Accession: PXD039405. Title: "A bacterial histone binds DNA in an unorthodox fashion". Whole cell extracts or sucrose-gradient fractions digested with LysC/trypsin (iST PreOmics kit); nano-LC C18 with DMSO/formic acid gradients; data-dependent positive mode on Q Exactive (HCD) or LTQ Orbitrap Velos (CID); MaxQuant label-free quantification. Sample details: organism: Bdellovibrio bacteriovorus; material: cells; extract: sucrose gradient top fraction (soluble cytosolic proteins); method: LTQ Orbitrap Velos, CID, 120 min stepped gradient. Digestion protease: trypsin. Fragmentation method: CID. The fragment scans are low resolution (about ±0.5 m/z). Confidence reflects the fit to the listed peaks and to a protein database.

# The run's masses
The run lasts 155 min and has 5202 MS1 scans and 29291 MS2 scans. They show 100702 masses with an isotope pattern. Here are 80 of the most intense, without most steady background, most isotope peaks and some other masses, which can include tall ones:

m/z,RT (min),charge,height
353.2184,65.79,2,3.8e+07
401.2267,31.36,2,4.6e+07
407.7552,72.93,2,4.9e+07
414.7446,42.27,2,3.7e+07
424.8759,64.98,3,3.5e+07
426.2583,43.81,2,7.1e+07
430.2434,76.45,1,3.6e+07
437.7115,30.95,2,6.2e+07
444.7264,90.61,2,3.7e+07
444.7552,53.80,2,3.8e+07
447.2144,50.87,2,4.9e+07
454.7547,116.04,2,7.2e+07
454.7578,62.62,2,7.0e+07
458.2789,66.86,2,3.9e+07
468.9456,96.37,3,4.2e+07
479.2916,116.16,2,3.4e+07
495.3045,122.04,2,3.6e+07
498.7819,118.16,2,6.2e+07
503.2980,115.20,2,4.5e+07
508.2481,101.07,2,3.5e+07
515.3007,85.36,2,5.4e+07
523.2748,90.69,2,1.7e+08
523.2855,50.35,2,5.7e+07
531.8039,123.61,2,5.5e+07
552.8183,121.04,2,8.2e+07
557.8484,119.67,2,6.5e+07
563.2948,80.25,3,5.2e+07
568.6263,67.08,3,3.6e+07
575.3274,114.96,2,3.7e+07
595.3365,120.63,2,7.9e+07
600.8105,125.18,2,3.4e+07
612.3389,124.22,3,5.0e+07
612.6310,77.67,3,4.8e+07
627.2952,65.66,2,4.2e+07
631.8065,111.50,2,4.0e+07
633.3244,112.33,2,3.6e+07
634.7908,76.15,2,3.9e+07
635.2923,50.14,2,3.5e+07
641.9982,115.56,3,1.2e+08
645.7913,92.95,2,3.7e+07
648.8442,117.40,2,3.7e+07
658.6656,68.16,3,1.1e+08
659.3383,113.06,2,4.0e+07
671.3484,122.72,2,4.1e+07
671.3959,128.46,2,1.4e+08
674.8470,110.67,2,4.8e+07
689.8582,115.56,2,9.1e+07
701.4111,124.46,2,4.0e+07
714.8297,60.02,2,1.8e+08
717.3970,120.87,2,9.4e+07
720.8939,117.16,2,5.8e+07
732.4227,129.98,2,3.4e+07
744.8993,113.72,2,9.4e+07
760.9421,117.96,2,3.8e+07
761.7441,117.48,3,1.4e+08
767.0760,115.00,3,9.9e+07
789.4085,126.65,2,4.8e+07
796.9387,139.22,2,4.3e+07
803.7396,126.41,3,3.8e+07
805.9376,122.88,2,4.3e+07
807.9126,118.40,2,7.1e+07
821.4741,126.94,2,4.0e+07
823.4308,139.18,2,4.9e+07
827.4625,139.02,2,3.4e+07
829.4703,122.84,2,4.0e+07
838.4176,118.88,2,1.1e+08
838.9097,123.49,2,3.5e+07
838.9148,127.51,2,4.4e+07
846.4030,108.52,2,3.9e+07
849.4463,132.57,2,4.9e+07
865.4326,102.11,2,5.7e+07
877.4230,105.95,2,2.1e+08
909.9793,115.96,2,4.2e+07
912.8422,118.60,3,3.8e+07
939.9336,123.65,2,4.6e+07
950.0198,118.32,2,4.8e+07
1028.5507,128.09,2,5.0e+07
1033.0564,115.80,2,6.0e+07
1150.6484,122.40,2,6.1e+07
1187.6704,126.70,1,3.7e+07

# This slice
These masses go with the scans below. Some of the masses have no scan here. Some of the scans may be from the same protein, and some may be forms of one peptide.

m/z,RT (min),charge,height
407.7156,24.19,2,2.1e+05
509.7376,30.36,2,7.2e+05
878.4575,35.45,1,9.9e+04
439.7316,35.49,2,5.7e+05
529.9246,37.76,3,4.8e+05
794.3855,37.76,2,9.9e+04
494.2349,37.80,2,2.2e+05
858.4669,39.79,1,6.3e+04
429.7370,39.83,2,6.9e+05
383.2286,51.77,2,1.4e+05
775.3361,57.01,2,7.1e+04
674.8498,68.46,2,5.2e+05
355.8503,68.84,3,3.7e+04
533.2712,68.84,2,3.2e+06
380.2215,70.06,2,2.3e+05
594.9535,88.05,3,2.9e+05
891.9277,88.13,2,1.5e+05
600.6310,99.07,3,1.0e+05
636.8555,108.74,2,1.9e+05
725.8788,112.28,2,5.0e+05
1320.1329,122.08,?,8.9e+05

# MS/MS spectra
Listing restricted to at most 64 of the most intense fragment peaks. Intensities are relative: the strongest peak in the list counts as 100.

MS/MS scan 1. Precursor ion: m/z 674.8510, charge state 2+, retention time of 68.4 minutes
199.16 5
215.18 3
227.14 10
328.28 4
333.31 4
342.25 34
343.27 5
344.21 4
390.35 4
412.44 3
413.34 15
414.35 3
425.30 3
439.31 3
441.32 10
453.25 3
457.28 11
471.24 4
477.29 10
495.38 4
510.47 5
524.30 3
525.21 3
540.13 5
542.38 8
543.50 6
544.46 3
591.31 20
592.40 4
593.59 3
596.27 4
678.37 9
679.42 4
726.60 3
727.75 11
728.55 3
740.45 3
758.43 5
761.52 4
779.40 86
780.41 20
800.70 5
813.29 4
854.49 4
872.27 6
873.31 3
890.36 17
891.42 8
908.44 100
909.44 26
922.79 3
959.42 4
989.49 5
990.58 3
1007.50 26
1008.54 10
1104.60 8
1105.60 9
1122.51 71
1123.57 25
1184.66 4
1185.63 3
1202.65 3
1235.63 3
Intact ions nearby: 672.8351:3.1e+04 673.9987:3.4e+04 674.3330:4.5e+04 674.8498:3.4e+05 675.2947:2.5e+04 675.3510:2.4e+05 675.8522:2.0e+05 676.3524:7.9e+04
Fragment matches: 333.31: y3, 477.29: y5, 591.31: y6, 678.37: y7, 779.40: y8, 908.44: y9, 1007.50: y10, 1122.51: y11, 1235.63: y12, 227.14: b2, 342.25: b3, 441.32: b4, 758.43: b7, 959.42: b9, 1202.65: b12, 890.36: y9-H2O, 989.49: y10-H2O, 1104.60: y11-H2O, 1105.60: y11-NH3, 740.45: b7-H2O, 854.49: b8-H2O, 1184.66: b12-H2O, 199.16: a2, 413.34: a4, 542.38: a5, 592.40: y6 isotope, 679.42: y7 isotope, 780.41: y8 isotope, 909.44: y9 isotope, 1008.54: y10 isotope, 1123.57: y11 isotope
Sequence: LLDVETSNSGSVK (almost certain, 99%)
Source protein: CheW2 protein (cheW2, Q6MJF0)

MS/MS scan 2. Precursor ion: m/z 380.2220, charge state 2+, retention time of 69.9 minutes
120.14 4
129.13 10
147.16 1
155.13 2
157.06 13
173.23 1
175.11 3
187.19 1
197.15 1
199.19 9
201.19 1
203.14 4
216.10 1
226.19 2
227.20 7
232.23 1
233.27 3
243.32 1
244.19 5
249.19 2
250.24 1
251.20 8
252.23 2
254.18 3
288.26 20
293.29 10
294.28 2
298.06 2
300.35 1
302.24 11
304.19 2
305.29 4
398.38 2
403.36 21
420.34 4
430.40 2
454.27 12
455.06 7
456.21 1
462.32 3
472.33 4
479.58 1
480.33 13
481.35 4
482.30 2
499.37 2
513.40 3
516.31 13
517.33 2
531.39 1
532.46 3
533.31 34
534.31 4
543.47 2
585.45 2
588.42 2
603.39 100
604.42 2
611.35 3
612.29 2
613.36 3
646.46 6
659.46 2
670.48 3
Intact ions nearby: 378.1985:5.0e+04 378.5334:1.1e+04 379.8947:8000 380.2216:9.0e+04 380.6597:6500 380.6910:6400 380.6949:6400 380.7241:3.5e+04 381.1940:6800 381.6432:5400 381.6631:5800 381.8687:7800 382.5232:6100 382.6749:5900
Fragment matches: 175.11: y1, 288.26: y2, 403.36: y3, 516.31: y4, 603.39: y5, 302.24: y5 2+, 157.06: b2, 244.19: b3, 472.33: b5, 499.37: y4-NH3, 293.29: y5-H2O 2+, 226.19: b3-H2O, 454.27: b5-H2O, 129.13: a2, 517.33: y4 isotope, 604.42: y5 isotope
Sequence: GVSLDIR (almost certain, 98%)
Source protein: Lipoprotein-releasing system ATP-binding protein LolD (lolD, Q6MMY0)

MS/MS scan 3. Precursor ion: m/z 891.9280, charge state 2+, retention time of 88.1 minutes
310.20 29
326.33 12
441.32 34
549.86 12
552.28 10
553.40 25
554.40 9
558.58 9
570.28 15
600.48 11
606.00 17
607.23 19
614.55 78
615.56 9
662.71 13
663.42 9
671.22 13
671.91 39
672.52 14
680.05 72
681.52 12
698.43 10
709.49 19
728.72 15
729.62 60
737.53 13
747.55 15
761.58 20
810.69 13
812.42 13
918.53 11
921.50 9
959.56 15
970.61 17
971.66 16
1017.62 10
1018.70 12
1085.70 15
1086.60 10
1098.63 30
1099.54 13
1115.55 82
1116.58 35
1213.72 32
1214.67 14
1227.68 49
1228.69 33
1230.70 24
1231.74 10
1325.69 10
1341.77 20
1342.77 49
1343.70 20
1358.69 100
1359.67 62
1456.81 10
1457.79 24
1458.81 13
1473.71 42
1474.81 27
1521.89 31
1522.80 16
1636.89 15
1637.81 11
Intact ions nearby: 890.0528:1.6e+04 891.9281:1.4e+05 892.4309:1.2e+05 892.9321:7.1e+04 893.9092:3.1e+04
Fragment matches: 310.20: y2, 441.32: y3, 570.28: y4, 698.43: y5, 812.42: y6, 959.56: y7, 1115.55: y8, 558.58: y8 2+, 1230.70: y9, 1358.69: y10, 680.05: y10 2+, 1457.79: y11, 729.62: y11 2+, 326.33: b3, 553.40: b5, 1085.70: b9, 1213.72: b10, 1342.77: b11, 671.91: b11 2+, 1473.71: b12, 737.53: b12 2+, 1636.89: b13, 552.28: y4-H2O, 1098.63: y8-NH3, 1325.69: b11-NH3, 1456.81: b12-NH3, 554.40: b5 isotope, 1086.60: b9 isotope, 1099.54: y8-NH3 isotope, 1116.58: y8 isotope, 1214.67: b10 isotope, 1231.74: y9 isotope, 1343.70: b11 isotope, 1359.67: y10 isotope, 1458.81: y11 isotope, 1474.81: b12 isotope, 1637.81: b13 isotope
Sequence: DPIVQDRFNQEMYK (almost certain, 99%)
Source protein: peptidylprolyl isomerase (ppiD, Q6MRQ5)

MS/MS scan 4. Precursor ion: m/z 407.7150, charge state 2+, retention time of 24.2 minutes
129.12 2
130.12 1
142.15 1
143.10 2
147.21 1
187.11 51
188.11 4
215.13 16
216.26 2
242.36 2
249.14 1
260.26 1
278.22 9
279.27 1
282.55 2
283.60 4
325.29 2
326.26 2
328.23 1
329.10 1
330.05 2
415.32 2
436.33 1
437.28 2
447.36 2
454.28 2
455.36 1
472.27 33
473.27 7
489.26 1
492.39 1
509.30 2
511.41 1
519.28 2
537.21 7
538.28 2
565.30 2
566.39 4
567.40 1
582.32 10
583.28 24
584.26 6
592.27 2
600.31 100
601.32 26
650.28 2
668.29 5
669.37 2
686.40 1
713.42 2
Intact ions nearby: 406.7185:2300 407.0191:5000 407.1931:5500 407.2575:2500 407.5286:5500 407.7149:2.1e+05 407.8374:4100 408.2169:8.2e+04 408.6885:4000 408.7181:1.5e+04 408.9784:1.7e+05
Fragment matches: 278.22: y2, 472.27: y4, 600.31: y5, 713.42: y6, 215.13: b2, 537.21: b5, 668.29: b6, 129.12: y1-H2O, 454.28: y4-H2O, 582.32: y5-H2O, 583.28: y5-NH3, 519.28: b5-H2O, 187.11: a2, 473.27: y4 isotope, 538.28: b5 isotope, 584.26: y5-NH3 isotope, 601.32: y5 isotope, 669.37: b6 isotope
Sequence: TLQGHMK (almost certain, 99%)
Source protein: CheW2 protein (cheW2, Q6MJF0)

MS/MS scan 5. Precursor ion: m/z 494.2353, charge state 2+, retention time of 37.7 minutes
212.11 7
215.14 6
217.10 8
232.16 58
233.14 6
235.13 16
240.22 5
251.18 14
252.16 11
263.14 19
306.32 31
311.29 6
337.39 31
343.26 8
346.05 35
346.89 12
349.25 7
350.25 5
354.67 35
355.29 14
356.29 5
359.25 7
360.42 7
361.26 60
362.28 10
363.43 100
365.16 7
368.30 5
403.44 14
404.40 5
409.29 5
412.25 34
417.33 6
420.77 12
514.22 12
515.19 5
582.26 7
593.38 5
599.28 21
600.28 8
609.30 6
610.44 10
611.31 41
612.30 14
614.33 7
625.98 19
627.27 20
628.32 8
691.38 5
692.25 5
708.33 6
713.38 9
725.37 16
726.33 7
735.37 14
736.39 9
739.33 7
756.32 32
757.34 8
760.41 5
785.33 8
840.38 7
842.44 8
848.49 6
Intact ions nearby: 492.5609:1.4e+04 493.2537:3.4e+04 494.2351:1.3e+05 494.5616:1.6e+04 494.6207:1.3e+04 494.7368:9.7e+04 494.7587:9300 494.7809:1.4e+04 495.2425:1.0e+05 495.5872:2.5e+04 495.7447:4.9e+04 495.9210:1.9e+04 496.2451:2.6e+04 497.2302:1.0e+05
Fragment matches: 232.16: y2, 361.26: y3, 611.31: y5, 306.32: y5 2+, 725.37: y6, 363.43: y6 2+, 840.38: y7, 420.77: y7 2+, 263.14: b2, 514.22: b4, 627.27: b5, 756.32: b6, 215.14: y2-NH3, 343.26: y3-H2O, 593.38: y5-H2O, 708.33: y6-NH3, 359.25: b3-H2O, 609.30: b5-H2O, 739.33: b6-NH3, 235.13: a2, 349.25: a3, 599.28: a5, 785.33: a7, 362.28: y3 isotope, 515.19: b4 isotope, 612.30: y5 isotope, 628.32: b5 isotope, 726.33: y6 isotope, 757.34: b6 isotope
Sequence: FDNHLEGR (almost certain, 99%)
Source protein: CheW2 protein (cheW2, Q6MJF0)

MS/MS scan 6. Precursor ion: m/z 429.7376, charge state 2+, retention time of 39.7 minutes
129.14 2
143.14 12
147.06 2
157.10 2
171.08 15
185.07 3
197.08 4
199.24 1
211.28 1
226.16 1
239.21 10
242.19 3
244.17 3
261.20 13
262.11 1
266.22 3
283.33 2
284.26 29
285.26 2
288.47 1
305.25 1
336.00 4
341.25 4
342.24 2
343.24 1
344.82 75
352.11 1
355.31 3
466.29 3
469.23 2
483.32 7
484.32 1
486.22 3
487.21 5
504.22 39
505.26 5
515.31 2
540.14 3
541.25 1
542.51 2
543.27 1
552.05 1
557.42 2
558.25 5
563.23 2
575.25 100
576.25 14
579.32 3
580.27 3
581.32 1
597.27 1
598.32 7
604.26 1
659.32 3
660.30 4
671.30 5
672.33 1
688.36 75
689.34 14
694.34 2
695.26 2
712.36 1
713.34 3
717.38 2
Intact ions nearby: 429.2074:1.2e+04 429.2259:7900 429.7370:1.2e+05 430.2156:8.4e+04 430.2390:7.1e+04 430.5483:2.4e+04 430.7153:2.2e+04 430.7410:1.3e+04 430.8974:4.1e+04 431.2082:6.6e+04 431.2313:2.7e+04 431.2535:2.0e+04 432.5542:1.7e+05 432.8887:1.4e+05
Fragment matches: 147.06: y1, 261.20: y2, 504.22: y4, 575.25: y5, 688.36: y6, 344.82: y6 2+, 171.08: b2, 284.26: b3, 355.31: b4, 483.32: b5, 598.32: b6, 129.14: y1-H2O, 244.17: y2-NH3, 486.22: y4-H2O, 487.21: y4-NH3, 558.25: y5-NH3, 671.30: y6-NH3, 266.22: b3-H2O, 466.29: b5-NH3, 143.14: a2, 484.32: b5 isotope, 505.26: y4 isotope, 576.25: y5 isotope, 672.33: y6-NH3 isotope, 689.34: y6 isotope
Sequence: GLLAQDNK (almost certain, 99%)
Source protein: CheW2 protein (cheW2, Q6MJF0)

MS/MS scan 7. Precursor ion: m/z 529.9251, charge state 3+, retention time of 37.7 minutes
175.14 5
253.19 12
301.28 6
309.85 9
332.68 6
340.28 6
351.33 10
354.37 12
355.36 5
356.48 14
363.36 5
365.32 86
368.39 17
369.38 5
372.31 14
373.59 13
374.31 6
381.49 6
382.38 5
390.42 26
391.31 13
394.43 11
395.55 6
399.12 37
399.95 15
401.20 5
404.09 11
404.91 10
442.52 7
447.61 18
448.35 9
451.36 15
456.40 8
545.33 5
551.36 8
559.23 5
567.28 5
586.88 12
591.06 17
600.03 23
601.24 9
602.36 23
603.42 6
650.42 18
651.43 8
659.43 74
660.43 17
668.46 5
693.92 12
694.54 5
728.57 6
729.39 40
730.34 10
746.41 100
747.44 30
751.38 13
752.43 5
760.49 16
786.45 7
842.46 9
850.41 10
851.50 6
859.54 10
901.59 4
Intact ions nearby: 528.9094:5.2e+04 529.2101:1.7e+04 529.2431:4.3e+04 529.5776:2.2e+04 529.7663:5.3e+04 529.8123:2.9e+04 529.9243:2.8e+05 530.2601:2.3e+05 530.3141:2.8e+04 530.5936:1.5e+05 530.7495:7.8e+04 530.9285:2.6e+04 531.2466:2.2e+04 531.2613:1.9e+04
Fragment matches: 175.14: y1, 545.33: y4, 602.36: y5, 659.43: y6, 746.41: y7, 859.54: y8, 551.36: y10 2+, 600.03: y11 2+, 668.46: y12 2+, 253.19: b2, 301.28: b5 2+, 729.39: b6, 365.32: b6 2+, 842.46: b7, 586.88: b11 2+, 591.06: y11-H2O 2+, 372.31: b3-H2O, 456.40: b8-H2O 2+, 603.42: y5 isotope, 660.43: y6 isotope, 730.34: b6 isotope, 747.44: y7 isotope
Sequence: DHHPNQLSGGELQR (almost certain, 99%)
Source protein: Lipoprotein-releasing system ATP-binding protein LolD (lolD, Q6MMY0)

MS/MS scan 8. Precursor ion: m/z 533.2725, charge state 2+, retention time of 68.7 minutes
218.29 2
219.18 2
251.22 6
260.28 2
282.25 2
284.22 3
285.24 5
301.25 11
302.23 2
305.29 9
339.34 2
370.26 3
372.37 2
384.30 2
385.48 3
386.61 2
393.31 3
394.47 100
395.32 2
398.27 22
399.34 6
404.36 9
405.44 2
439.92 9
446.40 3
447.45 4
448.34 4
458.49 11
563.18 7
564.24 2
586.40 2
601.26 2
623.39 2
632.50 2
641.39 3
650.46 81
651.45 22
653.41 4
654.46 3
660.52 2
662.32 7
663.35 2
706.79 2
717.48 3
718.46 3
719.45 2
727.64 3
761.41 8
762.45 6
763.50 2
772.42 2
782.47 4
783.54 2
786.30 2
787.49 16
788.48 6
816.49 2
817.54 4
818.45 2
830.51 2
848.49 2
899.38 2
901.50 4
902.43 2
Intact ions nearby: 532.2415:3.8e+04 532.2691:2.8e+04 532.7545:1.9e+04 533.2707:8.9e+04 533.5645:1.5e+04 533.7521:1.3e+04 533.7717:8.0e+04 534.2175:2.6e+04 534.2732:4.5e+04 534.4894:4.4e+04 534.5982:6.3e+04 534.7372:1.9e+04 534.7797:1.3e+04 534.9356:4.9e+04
Fragment matches: 305.29: y3, 404.36: y4, 650.46: y6, 787.49: y7, 394.47: y7 2+, 563.18: b4, 662.32: b5, 761.41: b6, 632.50: y6-H2O, 398.27: b3-H2O, 901.50: b8-H2O, 251.22: a2, 399.34: b3-H2O isotope, 405.44: y4 isotope, 564.24: b4 isotope, 651.45: y6 isotope, 663.35: b5 isotope, 788.48: y7 isotope, 902.43: b8-H2O isotope
Sequence: DYHFVVSAK (almost certain, 99%)
Source protein: Uncharacterized protein (Bd2211, Q6ML12)

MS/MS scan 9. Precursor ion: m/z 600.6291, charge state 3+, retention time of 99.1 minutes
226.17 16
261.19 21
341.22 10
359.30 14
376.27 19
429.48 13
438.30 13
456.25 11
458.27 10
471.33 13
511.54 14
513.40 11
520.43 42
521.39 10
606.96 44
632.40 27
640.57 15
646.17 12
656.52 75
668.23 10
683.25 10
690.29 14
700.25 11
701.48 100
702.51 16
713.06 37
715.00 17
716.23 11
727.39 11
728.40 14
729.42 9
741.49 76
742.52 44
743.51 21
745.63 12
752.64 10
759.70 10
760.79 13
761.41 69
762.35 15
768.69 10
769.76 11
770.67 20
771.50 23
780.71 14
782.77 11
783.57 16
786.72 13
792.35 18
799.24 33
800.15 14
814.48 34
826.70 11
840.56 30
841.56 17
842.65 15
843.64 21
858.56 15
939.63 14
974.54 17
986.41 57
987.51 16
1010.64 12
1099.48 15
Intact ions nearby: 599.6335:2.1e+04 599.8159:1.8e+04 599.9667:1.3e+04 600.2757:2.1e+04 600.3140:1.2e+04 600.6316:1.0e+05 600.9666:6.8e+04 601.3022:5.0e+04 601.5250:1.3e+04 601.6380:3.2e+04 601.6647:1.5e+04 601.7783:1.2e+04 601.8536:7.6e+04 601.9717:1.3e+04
Fragment matches: 261.19: y3, 376.27: y4, 701.48: y7, 814.48: y8, 520.43: y10 2+, 761.41: b6, 986.41: b8, 1099.48: b9, 606.96: b10 2+, 656.52: b11 2+, 713.06: b12 2+, 770.67: b13 2+, 799.24: b14 2+, 471.33: y5-H2O, 702.51: y7 isotope, 762.35: b6 isotope, 987.51: b8 isotope
Sequence: HTEYDDPQLIVIDGGK (almost certain, 99%)
Source protein: UvrABC system protein C (uvrC, Q6MKS2)

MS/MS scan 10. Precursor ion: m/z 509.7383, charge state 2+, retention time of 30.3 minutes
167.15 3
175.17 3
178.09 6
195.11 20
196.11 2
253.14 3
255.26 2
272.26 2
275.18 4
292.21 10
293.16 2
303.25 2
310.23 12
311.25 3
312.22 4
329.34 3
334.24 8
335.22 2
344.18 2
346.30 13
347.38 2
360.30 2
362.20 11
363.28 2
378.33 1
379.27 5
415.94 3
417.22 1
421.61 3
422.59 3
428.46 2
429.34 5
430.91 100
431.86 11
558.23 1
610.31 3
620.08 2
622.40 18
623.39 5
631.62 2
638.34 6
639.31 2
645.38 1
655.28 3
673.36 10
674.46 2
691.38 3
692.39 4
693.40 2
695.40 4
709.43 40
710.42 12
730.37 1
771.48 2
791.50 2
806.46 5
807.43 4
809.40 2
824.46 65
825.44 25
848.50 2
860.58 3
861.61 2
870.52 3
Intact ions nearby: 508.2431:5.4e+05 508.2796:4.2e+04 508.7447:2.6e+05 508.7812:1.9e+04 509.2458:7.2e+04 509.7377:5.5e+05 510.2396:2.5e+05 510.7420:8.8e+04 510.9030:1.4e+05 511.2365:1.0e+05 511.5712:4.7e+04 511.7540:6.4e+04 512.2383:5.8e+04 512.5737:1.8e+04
Fragment matches: 175.17: y1, 346.30: y3, 622.40: y5, 709.43: y6, 824.46: y7, 195.11: b2, 310.23: b3, 673.36: b6, 730.37: b7, 691.38: y6-H2O, 692.39: y6-NH3, 806.46: y7-H2O, 292.21: b3-H2O, 379.27: b4-H2O, 655.28: b6-H2O, 167.15: a2, 623.39: y5 isotope, 674.46: b6 isotope, 693.40: y6-NH3 isotope, 710.42: y6 isotope, 825.44: y7 isotope
Sequence: GHDSLYGNR (almost certain, 99%)
Source protein: CheW2 protein (cheW2, Q6MJF0)

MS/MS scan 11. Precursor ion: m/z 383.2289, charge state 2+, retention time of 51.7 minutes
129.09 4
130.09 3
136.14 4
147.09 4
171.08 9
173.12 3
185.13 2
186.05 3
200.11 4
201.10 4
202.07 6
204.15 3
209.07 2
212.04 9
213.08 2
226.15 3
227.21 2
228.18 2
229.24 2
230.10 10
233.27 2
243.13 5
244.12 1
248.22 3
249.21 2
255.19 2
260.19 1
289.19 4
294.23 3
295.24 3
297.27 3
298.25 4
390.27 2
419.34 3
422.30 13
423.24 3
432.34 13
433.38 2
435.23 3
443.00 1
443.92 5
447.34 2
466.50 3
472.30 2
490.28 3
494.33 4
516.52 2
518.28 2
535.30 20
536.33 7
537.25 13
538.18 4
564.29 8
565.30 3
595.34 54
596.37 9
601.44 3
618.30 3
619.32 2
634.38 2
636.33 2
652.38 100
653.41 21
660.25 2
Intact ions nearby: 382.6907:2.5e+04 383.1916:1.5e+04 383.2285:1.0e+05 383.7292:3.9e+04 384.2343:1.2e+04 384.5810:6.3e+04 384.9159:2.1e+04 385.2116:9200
Fragment matches: 147.09: y1, 248.22: y2, 432.34: y4, 595.34: y5, 652.38: y6, 171.08: b2, 447.34: b4, 129.09: y1-H2O, 230.10: y2-H2O, 490.28: a5, 136.14: immonium Y, 433.38: y4 isotope, 596.37: y5 isotope, 653.41: y6 isotope
Sequence: IGYLATK (almost certain, 99%)
Source protein: Uncharacterized protein (Bd3879, Q6MGP5)

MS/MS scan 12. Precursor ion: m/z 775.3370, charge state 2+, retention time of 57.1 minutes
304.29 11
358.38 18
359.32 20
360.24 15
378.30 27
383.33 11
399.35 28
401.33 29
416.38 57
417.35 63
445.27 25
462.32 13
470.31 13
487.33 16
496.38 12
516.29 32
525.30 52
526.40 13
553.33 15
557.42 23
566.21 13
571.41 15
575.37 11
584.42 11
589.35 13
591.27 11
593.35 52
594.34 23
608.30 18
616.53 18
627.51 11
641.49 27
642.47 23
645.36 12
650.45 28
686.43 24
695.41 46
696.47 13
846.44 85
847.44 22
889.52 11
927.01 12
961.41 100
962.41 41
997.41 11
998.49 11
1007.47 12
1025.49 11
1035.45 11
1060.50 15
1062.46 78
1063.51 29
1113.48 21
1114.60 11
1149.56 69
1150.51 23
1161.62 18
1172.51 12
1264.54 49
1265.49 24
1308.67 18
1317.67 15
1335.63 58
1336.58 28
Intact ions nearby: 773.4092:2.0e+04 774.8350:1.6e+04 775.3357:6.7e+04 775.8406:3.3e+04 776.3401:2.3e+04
Fragment matches: 378.30: y4, 525.30: y5, 846.44: y8, 961.41: y9, 1062.46: y10, 1149.56: y11, 575.37: y11 2+, 1264.54: y12, 1335.63: y13, 401.33: b4, 589.35: b6, 1025.49: b10, 1172.51: b11, 383.33: b4-H2O, 470.31: b5-H2O, 571.41: b6-H2O, 686.43: b7-H2O, 1007.47: b10-H2O, 526.40: y5 isotope, 847.44: y8 isotope, 962.41: y9 isotope, 1063.51: y10 isotope, 1150.51: y11 isotope, 1265.49: y12 isotope, 1336.58: y13 isotope
Sequence: LTADSTDSSM(ox)FGSSK (almost certain, 99%)
Source protein: Uncharacterized protein (Bd3879, Q6MGP5)

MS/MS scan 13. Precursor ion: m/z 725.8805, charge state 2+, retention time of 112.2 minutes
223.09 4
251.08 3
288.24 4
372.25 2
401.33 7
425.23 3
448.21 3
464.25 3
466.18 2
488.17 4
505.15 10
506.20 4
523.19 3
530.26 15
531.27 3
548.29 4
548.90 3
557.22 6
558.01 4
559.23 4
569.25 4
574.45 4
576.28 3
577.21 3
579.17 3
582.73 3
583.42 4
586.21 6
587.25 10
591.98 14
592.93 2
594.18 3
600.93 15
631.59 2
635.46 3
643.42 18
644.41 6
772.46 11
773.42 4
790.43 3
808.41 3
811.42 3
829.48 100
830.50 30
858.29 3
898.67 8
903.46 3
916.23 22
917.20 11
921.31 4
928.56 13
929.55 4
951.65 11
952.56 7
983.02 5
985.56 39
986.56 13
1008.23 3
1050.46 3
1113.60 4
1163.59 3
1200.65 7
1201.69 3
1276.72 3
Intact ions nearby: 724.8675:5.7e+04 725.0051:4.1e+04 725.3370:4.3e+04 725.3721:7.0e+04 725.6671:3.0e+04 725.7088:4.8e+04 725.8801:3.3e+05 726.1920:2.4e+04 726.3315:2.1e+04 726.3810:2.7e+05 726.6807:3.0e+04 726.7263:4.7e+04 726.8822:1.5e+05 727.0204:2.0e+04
Fragment matches: 288.24: y2, 401.33: y3, 530.26: y4, 643.42: y5, 772.46: y6, 829.48: y7, 928.56: y8, 985.56: y9, 1113.60: y10, 1200.65: y11, 600.93: y11 2+, 251.08: b2, 466.18: b4, 523.19: b5, 808.41: b8, 921.31: b9, 1050.46: b10, 1163.59: b11, 1276.72: b12, 811.42: y7-H2O, 591.98: y11-H2O 2+, 448.21: b4-H2O, 505.15: b5-H2O, 790.43: b8-H2O, 903.46: b9-H2O, 223.09: a2, 531.27: y4 isotope, 644.41: y5 isotope, 773.42: y6 isotope, 830.50: y7 isotope, 929.55: y8 isotope, 986.56: y9 isotope, 1201.69: y11 isotope
Sequence: SYSQGVGELEILR (almost certain, 99%)
Source protein: Lipoprotein-releasing system ATP-binding protein LolD (lolD, Q6MMY0)

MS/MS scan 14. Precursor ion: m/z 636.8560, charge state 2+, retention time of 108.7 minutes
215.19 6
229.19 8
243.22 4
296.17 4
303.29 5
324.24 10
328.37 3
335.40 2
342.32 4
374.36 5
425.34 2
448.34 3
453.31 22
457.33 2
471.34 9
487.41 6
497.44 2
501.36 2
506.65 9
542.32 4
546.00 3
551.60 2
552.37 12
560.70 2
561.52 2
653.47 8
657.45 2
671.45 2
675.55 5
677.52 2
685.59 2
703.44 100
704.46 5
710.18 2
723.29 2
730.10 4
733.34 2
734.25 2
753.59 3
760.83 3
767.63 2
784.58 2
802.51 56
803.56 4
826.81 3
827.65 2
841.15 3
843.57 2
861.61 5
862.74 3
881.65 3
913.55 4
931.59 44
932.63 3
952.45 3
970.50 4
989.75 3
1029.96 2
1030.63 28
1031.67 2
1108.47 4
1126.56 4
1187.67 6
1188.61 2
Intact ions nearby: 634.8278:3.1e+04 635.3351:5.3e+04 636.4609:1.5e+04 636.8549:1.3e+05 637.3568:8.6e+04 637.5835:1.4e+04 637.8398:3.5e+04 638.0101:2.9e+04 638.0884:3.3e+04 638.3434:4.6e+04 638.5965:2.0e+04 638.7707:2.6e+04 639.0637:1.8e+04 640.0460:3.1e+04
Fragment matches: 303.29: y3, 374.36: y4, 487.41: y5, 703.44: y7, 802.51: y8, 931.59: y9, 1030.63: y10, 243.22: b2, 342.32: b3, 471.34: b4, 671.45: b6, 970.50: b9, 229.19: y2-NH3, 784.58: y8-H2O, 913.55: y9-H2O, 324.24: b3-H2O, 453.31: b4-H2O, 552.37: b5-H2O, 653.47: b6-H2O, 215.19: a2, 542.32: a5, 704.46: y7 isotope, 803.56: y8 isotope, 932.63: y9 isotope, 1031.67: y10 isotope
Sequence: EIVEVTDLAGVK (almost certain, 99%)
Source protein: CheW2 protein (cheW2, Q6MJF0)

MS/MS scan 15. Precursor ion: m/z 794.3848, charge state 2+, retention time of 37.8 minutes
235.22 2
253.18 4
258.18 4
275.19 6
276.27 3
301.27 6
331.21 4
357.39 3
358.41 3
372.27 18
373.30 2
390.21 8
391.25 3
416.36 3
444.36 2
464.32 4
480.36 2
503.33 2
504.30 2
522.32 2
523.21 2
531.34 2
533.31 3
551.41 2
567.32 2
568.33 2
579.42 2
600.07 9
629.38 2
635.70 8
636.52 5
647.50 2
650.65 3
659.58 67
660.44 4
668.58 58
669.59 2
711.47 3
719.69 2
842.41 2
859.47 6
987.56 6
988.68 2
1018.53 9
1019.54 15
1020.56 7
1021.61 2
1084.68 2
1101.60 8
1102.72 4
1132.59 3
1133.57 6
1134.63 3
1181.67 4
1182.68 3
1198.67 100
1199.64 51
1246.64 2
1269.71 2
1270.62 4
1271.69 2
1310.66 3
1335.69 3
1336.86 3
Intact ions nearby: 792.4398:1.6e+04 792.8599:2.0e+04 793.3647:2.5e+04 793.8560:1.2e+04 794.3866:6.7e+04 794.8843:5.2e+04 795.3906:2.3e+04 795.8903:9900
The same neutral mass as scan 7, in a different charge state and at about the same time. Shared peaks include scan 7's b2, b7, y8, y11 2+ and y12 2+.
Fragment matches: 416.36: y3, 859.47: y8, 987.56: y9, 1101.60: y10, 1198.67: y11, 600.07: y11 2+, 1335.69: y12, 668.58: y12 2+, 253.18: b2, 390.21: b3, 842.41: b7, 1084.68: y10-NH3, 1181.67: y11-NH3, 372.27: b3-H2O, 711.47: b6-H2O, 659.58: y6 or y12-H2O 2+, 373.30: b3-H2O isotope, 391.25: b3 isotope, 988.68: y9 isotope, 1102.72: y10 isotope, 1182.68: y11-NH3 isotope, 1199.64: y11 isotope, 1336.86: y12 isotope
Sequence: DHHPNQLSGGELQR (almost certain, 99%)
Source protein: Lipoprotein-releasing system ATP-binding protein LolD (lolD, Q6MMY0)

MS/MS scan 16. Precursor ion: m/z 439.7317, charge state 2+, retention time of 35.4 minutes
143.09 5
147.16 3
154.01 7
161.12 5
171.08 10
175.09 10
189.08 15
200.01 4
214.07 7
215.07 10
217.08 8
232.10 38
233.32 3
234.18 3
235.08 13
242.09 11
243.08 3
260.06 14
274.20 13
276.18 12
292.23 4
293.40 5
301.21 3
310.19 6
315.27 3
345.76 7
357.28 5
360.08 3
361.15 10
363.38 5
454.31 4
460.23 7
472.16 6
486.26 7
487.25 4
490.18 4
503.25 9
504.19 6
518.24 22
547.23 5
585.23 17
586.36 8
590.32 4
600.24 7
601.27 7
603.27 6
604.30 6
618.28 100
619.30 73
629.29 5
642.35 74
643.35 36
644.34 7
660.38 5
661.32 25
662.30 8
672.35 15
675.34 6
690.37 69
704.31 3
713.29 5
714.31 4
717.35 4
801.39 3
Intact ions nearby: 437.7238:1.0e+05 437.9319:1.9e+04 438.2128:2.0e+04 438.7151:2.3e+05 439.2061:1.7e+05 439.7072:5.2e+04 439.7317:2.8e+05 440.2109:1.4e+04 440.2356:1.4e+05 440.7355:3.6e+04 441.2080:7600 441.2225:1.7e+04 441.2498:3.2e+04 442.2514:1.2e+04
Fragment matches: 175.09: y1, 276.18: y2, 518.24: y4, 619.30: y5, 310.19: y5 2+, 690.37: y6, 189.08: b2, 260.06: b3, 361.15: b4, 490.18: b5, 603.27: b6, 704.31: b7, 672.35: y6-H2O, 171.08: b2-H2O, 242.09: b3-H2O, 472.16: b5-H2O, 585.23: b6-H2O, 161.12: a2, 232.10: a3, 586.36: b6-H2O isotope
Sequence: STATELTR (almost certain, 99%)
Source protein: CheW2 protein (cheW2, Q6MJF0)

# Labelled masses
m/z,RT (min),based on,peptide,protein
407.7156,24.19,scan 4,TLQGHMK,cheW2
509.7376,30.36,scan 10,GHDSLYGNR,cheW2
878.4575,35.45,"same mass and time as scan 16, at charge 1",STATELTR,cheW2
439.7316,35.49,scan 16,STATELTR,cheW2
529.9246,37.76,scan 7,DHHPNQLSGGELQR,lolD
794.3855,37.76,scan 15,DHHPNQLSGGELQR,lolD
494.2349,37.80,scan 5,FDNHLEGR,cheW2
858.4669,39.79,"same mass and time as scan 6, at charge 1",GLLAQDNK,cheW2
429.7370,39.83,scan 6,GLLAQDNK,cheW2
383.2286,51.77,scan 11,IGYLATK,Uncharacterized protein (Q6MGP5)
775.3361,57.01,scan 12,LTADSTDSSM(ox)FGSSK,Uncharacterized protein (Q6MGP5)
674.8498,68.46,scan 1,LLDVETSNSGSVK,cheW2
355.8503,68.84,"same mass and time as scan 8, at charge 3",DYHFVVSAK,Uncharacterized protein (Q6ML12)
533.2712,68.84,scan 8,DYHFVVSAK,Uncharacterized protein (Q6ML12)
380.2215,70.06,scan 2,GVSLDIR,lolD
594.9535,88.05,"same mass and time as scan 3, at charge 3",DPIVQDRFNQEMYK,ppiD
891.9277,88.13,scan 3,DPIVQDRFNQEMYK,ppiD
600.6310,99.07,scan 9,HTEYDDPQLIVIDGGK,uvrC
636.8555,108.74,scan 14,EIVEVTDLAGVK,cheW2
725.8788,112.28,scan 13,SYSQGVGELEILR,lolD
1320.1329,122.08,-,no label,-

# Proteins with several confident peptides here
- Scans 1, 4, 5, 6, 10, 14 and 16: 7 peptides of CheW2 protein (cheW2, Q6MJF0). These scans cover residues 66-78, 111-118, 158-165, 288-295, 318-326 and 453-471 of its 491 residues.
- Scans 2, 7, 13 and 15: 3 peptides of Lipoprotein-releasing system ATP-binding protein LolD (lolD, Q6MMY0). These scans cover residues 9-28 and 135-148 of its 220 residues.
- Scans 11 and 12: 2 peptides of Uncharacterized protein (Bd3879, Q6MGP5). These scans cover residues 140-154 and 279-285 of its 359 residues.